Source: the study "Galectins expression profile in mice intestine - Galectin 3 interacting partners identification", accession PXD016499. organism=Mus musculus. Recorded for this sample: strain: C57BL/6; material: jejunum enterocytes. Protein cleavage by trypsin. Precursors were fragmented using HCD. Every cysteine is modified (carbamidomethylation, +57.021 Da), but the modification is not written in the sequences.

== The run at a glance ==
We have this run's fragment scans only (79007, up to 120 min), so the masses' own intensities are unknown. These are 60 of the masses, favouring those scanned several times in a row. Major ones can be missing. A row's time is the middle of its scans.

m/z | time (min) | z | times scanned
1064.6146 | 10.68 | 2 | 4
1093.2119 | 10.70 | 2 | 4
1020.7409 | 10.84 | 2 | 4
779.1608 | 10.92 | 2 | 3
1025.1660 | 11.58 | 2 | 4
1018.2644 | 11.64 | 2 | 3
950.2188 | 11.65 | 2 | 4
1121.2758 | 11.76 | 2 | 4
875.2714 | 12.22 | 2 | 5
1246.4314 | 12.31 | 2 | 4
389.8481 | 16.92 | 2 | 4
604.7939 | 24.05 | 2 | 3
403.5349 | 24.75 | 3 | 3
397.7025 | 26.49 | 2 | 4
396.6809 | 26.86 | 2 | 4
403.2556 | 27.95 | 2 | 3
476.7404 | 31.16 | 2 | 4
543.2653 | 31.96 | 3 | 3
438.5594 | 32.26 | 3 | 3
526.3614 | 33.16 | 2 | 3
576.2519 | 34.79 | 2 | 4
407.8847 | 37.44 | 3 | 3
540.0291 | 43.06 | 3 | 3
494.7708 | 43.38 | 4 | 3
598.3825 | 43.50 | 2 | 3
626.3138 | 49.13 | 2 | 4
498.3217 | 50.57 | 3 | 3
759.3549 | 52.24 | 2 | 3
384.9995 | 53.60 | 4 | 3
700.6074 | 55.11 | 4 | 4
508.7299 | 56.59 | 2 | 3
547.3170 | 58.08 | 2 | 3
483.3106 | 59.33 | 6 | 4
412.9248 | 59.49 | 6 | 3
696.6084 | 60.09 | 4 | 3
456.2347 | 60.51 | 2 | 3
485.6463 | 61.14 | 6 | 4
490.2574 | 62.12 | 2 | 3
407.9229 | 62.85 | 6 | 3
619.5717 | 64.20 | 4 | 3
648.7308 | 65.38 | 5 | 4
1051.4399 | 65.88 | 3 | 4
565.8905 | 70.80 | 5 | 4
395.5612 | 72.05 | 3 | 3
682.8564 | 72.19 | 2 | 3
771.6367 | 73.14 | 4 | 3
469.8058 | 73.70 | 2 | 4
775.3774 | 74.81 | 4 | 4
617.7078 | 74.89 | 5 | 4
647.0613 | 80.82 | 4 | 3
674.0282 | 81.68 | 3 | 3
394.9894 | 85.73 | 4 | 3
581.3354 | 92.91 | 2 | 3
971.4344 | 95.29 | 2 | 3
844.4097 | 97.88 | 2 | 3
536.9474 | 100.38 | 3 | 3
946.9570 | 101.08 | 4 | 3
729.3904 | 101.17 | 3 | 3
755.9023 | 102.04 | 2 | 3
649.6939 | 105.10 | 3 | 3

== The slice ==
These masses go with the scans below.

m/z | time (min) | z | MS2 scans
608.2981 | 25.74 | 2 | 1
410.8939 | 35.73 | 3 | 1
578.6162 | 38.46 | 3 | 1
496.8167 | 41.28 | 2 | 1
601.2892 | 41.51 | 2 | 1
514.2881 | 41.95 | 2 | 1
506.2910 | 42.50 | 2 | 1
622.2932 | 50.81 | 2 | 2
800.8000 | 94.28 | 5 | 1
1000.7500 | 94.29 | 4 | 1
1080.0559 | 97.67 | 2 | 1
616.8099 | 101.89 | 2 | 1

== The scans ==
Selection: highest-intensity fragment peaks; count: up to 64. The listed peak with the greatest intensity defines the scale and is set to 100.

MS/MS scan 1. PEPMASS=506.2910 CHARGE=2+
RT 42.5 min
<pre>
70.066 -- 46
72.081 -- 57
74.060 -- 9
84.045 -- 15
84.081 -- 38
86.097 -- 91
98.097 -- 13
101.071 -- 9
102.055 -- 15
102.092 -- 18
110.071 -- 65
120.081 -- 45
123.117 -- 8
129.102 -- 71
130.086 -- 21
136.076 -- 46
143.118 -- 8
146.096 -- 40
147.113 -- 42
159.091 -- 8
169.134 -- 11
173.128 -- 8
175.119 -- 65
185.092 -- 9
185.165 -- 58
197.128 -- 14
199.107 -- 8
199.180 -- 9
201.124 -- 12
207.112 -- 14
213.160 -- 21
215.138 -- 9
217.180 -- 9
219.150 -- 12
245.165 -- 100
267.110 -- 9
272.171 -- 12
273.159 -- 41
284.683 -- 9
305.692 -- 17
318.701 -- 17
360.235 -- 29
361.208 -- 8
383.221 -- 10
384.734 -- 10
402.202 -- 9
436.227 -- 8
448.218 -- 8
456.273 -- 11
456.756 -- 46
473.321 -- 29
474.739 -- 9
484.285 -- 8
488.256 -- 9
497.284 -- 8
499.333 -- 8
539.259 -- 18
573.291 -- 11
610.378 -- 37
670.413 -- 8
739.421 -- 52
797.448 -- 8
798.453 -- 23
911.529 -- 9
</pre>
Identified fragments:
m/z 175.119: y1+
m/z 360.235: y3+
m/z 473.321: y4+
m/z 610.378: y5+
m/z 305.692: y5++
m/z 739.421: y6+
m/z 273.159: b2+
m/z 402.202: b3+
m/z 539.259: b4+
m/z 361.208: y6-H2O++
m/z 98.097: a1+
m/z 245.165: a2+
m/z 497.284: precursor-H2O++
m/z 267.110: EH internal
m/z 72.081: Imm-V
m/z 84.045: Imm-E-H2O
m/z 84.081: Imm-K-NH3
m/z 86.097: Imm-L/I
m/z 102.055: Imm-E
m/z 110.071: Imm-H
m/z 120.081: Imm-F
Possible peptides:
  [Delta:H(2)C(2)]-VFEHIGKR 30%

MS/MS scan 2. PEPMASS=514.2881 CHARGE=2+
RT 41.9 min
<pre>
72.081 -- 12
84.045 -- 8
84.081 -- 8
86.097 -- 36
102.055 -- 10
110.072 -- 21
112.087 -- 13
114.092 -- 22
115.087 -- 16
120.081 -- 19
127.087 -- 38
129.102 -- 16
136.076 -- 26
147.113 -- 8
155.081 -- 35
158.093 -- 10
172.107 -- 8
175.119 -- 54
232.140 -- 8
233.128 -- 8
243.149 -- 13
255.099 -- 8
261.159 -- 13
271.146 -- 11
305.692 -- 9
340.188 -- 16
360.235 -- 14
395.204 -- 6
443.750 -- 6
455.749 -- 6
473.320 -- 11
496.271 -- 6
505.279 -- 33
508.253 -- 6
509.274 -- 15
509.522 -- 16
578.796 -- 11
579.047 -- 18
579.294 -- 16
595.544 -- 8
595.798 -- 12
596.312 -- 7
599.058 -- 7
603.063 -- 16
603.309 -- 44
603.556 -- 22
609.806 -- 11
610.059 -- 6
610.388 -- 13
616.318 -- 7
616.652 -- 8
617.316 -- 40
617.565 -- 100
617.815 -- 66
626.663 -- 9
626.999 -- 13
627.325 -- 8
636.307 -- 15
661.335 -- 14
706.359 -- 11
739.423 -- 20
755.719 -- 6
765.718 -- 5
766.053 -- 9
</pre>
Identified fragments:
m/z 175.119: y1+
m/z 360.235: y3+
m/z 473.320: y4+
m/z 610.388: y5+
m/z 305.692: y5++
m/z 739.423: y6+
m/z 443.750: y7++
m/z 158.093: y1-NH3+
m/z 271.146: b2-H2O+
m/z 114.092: a1+
m/z 261.159: a2+
m/z 505.279: precursor-H2O++
m/z 72.081: Imm-V
m/z 84.045: Imm-E-H2O
m/z 84.081: Imm-K-NH3
m/z 86.097: Imm-L/I
m/z 102.055: Imm-E
m/z 110.072: Imm-H
m/z 112.087: Imm-R-NH3
m/z 120.081: Imm-F
Possible peptides:
  [Acetyl]-VFEHIGKR 90%

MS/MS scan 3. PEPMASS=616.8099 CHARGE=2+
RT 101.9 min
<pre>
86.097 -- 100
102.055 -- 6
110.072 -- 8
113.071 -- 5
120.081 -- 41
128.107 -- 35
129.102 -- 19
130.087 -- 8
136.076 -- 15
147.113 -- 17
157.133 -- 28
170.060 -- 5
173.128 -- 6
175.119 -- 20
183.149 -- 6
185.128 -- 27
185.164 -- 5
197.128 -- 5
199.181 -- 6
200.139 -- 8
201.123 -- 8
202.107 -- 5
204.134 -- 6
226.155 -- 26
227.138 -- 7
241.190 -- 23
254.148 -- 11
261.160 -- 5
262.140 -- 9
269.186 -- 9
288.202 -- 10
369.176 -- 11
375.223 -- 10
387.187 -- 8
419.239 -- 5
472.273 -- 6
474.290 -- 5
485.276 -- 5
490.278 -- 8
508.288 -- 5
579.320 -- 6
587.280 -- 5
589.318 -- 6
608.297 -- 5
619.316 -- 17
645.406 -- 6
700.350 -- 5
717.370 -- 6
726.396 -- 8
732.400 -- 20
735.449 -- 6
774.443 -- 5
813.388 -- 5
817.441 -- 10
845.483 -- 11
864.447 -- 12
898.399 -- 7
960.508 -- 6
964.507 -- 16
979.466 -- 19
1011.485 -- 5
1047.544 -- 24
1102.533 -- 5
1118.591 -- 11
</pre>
Identified fragments:
m/z 147.113: y1+
m/z 262.140: y2+
m/z 375.223: y3+
m/z 474.290: y4+
m/z 589.318: y5+
m/z 717.370: y6+
m/z 864.447: y7+
m/z 979.466: y8+
m/z 254.148: b2+
m/z 369.176: b3+
m/z 129.102: y1-H2O+
m/z 130.087: y1-NH3+
m/z 700.350: y6-NH3+
m/z 113.071: a1+
m/z 226.155: a2+
m/z 608.297: precursor-NH3++
m/z 86.097: Imm-L/I
m/z 120.081: Imm-F
Possible peptides:
  [Delta:H(2)C(2)]-NLDFQDVLDK 85%

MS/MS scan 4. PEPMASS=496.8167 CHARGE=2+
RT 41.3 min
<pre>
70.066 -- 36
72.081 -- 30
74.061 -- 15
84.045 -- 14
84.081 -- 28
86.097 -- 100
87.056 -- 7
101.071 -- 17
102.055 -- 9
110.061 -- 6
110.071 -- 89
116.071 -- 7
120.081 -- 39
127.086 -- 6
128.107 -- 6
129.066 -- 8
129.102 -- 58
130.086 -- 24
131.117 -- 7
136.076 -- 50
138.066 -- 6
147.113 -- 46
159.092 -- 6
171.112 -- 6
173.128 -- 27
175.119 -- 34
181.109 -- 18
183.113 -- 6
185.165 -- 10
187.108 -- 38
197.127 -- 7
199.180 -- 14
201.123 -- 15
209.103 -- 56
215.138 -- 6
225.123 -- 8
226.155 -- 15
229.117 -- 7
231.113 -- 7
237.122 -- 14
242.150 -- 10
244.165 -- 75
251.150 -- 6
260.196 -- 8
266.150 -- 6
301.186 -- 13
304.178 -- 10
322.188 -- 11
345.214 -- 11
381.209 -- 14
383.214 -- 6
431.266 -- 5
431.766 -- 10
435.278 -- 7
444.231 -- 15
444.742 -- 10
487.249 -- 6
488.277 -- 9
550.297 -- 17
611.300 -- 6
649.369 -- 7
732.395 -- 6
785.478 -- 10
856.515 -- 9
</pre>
Identified fragments:
m/z 147.113: y1+
m/z 260.196: y2+
m/z 242.150: b2+
m/z 129.102: y1-H2O+
m/z 130.086: y1-NH3+
m/z 431.766: y7-NH3++
m/z 225.123: b2-NH3+
m/z 84.045: Imm-Q-NH3
m/z 84.081: Imm-K-NH3
m/z 86.097: Imm-L/I
m/z 101.071: Imm-Q
m/z 110.071: Imm-H
Possible peptides:
  IQQLHILK 85%
Likely interfering peptide: HALLDVTPK, charge 2, m/z 497.29; its peaks: b2+ 209.103, y2+ 244.165, b3+ 322.188, y3+ 345.214, b5+ 550.297, b6+ 649.369, y7+ 785.478, y8+ 856.515

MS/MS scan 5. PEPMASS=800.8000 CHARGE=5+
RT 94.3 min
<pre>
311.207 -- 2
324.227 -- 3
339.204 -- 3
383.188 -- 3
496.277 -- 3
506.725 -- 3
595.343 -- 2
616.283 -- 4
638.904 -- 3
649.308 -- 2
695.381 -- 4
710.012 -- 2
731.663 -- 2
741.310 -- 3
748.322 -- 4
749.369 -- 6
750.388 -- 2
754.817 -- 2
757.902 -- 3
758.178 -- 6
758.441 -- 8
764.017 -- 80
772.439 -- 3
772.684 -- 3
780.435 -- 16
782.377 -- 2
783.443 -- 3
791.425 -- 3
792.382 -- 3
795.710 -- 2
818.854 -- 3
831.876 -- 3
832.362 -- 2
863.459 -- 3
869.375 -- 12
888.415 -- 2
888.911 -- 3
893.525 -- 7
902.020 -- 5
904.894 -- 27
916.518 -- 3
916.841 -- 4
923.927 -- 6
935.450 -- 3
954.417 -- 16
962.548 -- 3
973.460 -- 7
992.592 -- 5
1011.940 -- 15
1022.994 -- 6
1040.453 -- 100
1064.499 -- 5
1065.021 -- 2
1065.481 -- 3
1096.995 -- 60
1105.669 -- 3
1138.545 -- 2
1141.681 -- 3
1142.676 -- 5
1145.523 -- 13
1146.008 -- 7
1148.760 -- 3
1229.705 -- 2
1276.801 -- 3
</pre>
Identified fragments:
m/z 780.435: y7+
m/z 893.525: y8+
m/z 992.592: y9+
m/z 1105.669: y10+
m/z 783.443: y16++
m/z 863.459: y17++
m/z 888.415: b15++
m/z 923.927: b16++
m/z 616.283: b16+++
m/z 973.460: b17++
m/z 649.308: b17+++
m/z 1022.994: b18++
m/z 888.911: b15++ isotope
Possible peptides:
  SVHDNHFCAVNPHFIAVVTECAGGGAFLVIPLHQTGK 90%

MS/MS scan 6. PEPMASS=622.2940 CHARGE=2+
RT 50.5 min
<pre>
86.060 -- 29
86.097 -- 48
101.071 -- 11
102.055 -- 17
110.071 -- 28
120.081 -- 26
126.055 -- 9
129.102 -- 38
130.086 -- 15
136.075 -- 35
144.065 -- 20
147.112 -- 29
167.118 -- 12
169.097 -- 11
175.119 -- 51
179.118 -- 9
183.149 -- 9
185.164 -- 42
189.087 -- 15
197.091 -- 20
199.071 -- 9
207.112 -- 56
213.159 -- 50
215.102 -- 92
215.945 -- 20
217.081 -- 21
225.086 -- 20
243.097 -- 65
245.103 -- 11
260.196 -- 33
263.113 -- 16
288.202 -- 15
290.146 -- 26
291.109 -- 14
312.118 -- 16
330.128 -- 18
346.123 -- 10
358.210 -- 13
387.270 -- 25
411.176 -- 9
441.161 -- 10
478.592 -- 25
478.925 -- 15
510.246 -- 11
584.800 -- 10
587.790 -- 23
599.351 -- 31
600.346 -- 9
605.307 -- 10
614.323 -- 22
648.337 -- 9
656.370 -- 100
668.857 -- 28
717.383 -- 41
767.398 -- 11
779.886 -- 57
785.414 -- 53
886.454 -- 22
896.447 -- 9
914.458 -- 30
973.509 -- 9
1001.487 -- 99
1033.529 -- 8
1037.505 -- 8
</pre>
Identified fragments:
m/z 175.119: y1+
m/z 288.202: y2+
m/z 387.270: y3+
m/z 599.351: y5+
m/z 656.370: y6+
m/z 785.414: y7+
m/z 914.458: y8+
m/z 1001.487: y9+
m/z 243.097: b2+
m/z 330.128: b3+
m/z 767.398: y7-H2O+
m/z 896.447: y8-H2O+
m/z 225.086: b2-H2O+
m/z 312.118: b3-H2O+
m/z 441.161: b4-H2O+
m/z 86.060: a1+
m/z 215.102: a2+
m/z 185.164: VL-CO internal
m/z 189.087: ES-CO internal
m/z 199.071: ES-H2O internal
m/z 213.159: VL internal
m/z 217.081: ES internal
m/z 346.123: ESE internal
m/z 86.097: Imm-L/I
m/z 102.055: Imm-E
Possible peptides:
  [Acetyl]-AESEEGPDVLR 85%

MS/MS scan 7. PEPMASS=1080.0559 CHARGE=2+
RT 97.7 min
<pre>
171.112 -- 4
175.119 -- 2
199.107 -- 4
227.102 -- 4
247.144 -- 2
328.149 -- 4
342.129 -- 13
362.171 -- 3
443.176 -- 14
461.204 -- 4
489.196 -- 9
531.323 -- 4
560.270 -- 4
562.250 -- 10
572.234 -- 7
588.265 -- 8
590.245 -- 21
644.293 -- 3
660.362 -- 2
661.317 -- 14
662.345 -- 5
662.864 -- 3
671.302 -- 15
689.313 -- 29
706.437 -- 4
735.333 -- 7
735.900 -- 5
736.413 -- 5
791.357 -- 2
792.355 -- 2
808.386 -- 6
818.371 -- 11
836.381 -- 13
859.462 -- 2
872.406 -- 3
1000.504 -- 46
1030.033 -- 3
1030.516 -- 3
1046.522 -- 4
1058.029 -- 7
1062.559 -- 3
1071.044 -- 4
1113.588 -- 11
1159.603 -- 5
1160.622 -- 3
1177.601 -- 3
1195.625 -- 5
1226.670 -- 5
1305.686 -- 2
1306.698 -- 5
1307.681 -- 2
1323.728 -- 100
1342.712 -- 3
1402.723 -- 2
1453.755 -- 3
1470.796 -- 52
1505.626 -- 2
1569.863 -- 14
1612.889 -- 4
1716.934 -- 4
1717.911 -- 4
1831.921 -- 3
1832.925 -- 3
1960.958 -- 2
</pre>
Identified fragments:
m/z 531.323: y4+
m/z 660.362: y5+
m/z 1000.504: y8+
m/z 1113.588: y9+
m/z 1226.670: y10+
m/z 1323.728: y11+
m/z 1470.796: y12+
m/z 735.900: y12++
m/z 1569.863: y13+
m/z 1716.934: y14+
m/z 199.107: b2+
m/z 328.149: b3+
m/z 443.176: b4+
m/z 590.245: b5+
m/z 689.313: b6+
m/z 836.381: b7+
m/z 1046.522: b9+
m/z 1159.603: b10+
m/z 1306.698: y11-NH3+
m/z 1453.755: y12-NH3+
m/z 572.234: b5-H2O+
m/z 671.302: b6-H2O+
m/z 818.371: b7-H2O+
m/z 171.112: a2+
m/z 562.250: a5+
m/z 661.317: a6+
m/z 808.386: a7+
m/z 1071.044: precursor-H2O++
m/z 227.102: PE internal
m/z 247.144: FV internal
m/z 342.129: PED internal
m/z 362.171: DFV internal
m/z 489.196: PEDF internal
m/z 588.265: PEDFV internal
m/z 735.333: PEDFVF internal
Possible peptides:
  TPEDFVFPLLPNEELRDK 99%

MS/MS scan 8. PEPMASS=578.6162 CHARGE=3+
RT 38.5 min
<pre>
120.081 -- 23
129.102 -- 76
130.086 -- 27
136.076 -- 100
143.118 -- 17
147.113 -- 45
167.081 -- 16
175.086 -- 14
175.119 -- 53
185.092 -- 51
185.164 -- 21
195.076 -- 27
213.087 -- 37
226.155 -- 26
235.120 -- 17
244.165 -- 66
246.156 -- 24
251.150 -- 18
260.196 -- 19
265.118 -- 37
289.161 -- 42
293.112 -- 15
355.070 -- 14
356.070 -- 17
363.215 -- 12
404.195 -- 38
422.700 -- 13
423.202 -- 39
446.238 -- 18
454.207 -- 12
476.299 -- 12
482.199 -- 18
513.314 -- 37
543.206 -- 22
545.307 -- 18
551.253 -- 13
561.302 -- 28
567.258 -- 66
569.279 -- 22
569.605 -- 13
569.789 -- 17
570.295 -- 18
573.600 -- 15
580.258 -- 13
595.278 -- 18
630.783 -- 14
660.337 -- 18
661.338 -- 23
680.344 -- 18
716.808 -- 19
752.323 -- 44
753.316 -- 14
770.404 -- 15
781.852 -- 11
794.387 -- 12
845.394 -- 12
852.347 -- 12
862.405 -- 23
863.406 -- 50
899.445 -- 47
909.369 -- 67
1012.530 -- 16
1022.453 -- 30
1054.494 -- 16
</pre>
Identified fragments:
m/z 147.113: y1+
m/z 244.165: y2+
m/z 404.195: y3+
m/z 567.258: y4+
m/z 680.344: y5+
m/z 794.387: y6+
m/z 226.155: b2+
m/z 363.215: b3+
m/z 476.299: b4+
m/z 1054.494: b9+
m/z 129.102: y1-H2O+
m/z 130.086: y1-NH3+
m/z 136.076: Imm-Y
Possible peptides:
  KPHLYEGDNLYCPK 99%

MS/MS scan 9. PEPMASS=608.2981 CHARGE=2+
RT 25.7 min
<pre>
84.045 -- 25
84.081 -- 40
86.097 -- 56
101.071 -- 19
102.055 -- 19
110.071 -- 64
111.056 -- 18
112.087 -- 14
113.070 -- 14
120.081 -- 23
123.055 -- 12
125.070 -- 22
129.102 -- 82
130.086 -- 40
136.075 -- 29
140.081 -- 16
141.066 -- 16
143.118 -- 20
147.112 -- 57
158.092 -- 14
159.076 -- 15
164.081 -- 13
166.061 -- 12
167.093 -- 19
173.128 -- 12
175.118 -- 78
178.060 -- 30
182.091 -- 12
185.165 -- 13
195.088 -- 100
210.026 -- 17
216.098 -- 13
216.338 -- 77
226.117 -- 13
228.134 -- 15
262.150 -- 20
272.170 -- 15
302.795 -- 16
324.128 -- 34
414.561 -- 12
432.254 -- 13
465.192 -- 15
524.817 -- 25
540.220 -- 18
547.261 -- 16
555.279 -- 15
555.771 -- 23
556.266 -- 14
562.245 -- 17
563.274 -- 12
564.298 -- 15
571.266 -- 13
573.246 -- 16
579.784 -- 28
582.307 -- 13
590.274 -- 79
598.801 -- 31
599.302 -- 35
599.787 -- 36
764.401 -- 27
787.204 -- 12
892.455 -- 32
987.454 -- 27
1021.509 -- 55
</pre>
Identified fragments:
m/z 175.118: y1+
m/z 432.254: y4+
m/z 764.401: y7+
m/z 892.455: y8+
m/z 1021.509: y9+
m/z 579.784: y10++
m/z 195.088: b2+
m/z 324.128: b3+
m/z 158.092: y1-NH3+
m/z 571.266: y10-NH3++
m/z 167.093: a2+
m/z 599.787: precursor-NH3++
m/z 84.045: Imm-E-H2O
m/z 86.097: Imm-L/I
m/z 101.071: Imm-Q
m/z 102.055: Imm-E
m/z 110.071: Imm-H
m/z 112.087: Imm-R-NH3
m/z 120.081: Imm-F
Possible peptides:
  GHEQGFQGSLR 85%

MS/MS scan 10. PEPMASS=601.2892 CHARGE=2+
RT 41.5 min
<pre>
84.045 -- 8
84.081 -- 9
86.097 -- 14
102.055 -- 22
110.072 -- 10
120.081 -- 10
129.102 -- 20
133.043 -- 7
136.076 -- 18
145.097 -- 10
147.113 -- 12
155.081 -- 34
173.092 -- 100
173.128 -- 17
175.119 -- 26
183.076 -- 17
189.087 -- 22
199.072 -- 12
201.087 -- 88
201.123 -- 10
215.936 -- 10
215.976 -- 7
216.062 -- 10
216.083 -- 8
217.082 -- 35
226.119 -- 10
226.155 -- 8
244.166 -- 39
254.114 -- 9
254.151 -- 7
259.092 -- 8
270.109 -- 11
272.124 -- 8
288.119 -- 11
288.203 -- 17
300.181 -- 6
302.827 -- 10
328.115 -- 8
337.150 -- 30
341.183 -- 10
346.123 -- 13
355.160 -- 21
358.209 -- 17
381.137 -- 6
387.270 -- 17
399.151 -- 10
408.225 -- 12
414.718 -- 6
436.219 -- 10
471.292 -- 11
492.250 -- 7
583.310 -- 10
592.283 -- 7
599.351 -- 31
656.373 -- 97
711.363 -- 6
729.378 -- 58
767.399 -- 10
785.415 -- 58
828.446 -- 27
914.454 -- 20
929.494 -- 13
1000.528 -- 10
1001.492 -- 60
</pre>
Compared with scan 6, the neutral mass is about 42.01 Da lighter. The peaks in common include that scan's y1+, y2+, y3+, y5+, y6+, y7+, y8+ and y9+. Shifted by that mass: scan 6's b2+ to 201.087, b3+ to 288.119.
Identified fragments:
m/z 175.119: y1+
m/z 288.203: y2+
m/z 387.270: y3+
m/z 599.351: y5+
m/z 300.181: y5++
m/z 656.373: y6+
m/z 785.415: y7+
m/z 914.454: y8+
m/z 1001.492: y9+
m/z 201.087: b2+
m/z 288.119: b3+
m/z 767.399: y7-H2O+
m/z 183.076: b2-H2O+
m/z 270.109: b3-H2O+
m/z 399.151: b4-H2O+
m/z 173.092: a2+
m/z 592.283: precursor-H2O++
m/z 155.081: GP internal
m/z 189.087: ES-CO internal
m/z 199.072: ES-H2O internal
m/z 217.082: ES internal
m/z 259.092: EE internal
m/z 328.115: ESE-H2O internal
m/z 346.123: ESE internal
m/z 84.045: Imm-E-H2O
m/z 86.097: Imm-L/I
m/z 102.055: Imm-E
Possible peptides:
  AESEEGPDVLR 99%

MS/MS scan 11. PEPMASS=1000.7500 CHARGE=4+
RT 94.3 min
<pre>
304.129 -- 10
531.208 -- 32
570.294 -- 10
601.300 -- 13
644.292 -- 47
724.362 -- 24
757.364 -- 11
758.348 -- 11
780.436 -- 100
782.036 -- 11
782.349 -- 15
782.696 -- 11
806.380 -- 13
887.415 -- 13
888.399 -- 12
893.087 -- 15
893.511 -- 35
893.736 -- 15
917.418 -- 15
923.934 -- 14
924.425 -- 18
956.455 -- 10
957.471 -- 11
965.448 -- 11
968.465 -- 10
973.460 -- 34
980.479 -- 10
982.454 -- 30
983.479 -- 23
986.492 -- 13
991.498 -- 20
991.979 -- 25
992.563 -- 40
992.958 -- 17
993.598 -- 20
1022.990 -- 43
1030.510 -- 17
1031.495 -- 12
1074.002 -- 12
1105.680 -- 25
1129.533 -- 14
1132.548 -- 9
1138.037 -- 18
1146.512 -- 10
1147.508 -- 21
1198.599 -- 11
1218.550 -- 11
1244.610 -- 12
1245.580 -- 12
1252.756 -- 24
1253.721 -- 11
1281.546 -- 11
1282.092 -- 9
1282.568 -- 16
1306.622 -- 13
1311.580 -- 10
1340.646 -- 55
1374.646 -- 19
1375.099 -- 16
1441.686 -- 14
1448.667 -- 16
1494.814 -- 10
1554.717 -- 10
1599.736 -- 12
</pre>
The same neutral mass as scan 5, in a different charge state and at about the same time. Recurring here: that scan's b15++, b16++, b17++, b18++, y7+, y8+ and y10+.
Identified fragments:
m/z 570.294: y5+
m/z 780.436: y7+
m/z 893.511: y8+
m/z 1105.680: y10+
m/z 1252.756: y11+
m/z 1494.814: y15+
m/z 1281.546: b11+
m/z 888.399: b15++
m/z 923.934: b16++
m/z 973.460: b17++
m/z 1022.990: b18++
m/z 1138.037: b20++
m/z 1282.092: b23++
m/z 893.087: b25+++
m/z 1374.646: b26++
m/z 1129.533: b20-NH3++
Possible peptides:
  SVHDNHFCAVNPHFIAVVTECAGGGAFLVIPLHQTGK 90%

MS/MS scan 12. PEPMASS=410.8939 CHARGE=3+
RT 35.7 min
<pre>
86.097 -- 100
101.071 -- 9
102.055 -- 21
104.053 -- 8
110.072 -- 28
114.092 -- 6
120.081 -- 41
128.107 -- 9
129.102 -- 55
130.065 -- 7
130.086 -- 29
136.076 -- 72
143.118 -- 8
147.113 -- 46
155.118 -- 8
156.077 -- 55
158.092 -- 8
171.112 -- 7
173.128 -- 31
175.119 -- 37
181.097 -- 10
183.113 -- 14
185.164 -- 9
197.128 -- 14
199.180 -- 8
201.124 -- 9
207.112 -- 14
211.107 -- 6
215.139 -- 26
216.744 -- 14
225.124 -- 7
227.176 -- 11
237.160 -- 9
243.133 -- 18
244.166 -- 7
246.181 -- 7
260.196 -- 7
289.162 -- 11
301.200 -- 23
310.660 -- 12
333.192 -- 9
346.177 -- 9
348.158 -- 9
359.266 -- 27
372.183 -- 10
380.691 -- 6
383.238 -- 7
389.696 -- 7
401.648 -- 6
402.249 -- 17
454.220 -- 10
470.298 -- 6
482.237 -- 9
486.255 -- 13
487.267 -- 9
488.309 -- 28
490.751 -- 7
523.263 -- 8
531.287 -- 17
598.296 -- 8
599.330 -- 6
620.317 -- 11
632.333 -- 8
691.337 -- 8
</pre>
Identified fragments:
m/z 175.119: y1+
m/z 289.162: y2+
m/z 402.249: y3+
m/z 531.287: y4+
m/z 632.333: y5+
m/z 487.267: y8++
m/z 486.255: b4+
m/z 599.330: b5+
m/z 158.092: y1-NH3+
m/z 86.097: Imm-L/I
m/z 102.055: Imm-E
Possible peptides:
  KEVELTEINR 99%

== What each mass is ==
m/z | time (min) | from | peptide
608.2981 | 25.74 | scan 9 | GHEQGFQGSLR
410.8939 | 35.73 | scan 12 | KEVELTEINR
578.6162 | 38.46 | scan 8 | KPHLYEGDNLYCPK
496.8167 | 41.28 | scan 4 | IQQLHILK
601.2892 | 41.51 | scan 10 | AESEEGPDVLR
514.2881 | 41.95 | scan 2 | [Acetyl]-VFEHIGKR
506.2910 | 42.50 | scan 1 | [Delta:H(2)C(2)]-VFEHIGKR (only a guess)
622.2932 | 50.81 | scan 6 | [Acetyl]-AESEEGPDVLR
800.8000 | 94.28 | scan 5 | SVHDNHFCAVNPHFIAVVTECAGGGAFLVIPLHQTGK
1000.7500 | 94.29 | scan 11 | SVHDNHFCAVNPHFIAVVTECAGGGAFLVIPLHQTGK
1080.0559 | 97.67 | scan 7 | TPEDFVFPLLPNEELRDK
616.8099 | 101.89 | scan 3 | [Delta:H(2)C(2)]-NLDFQDVLDK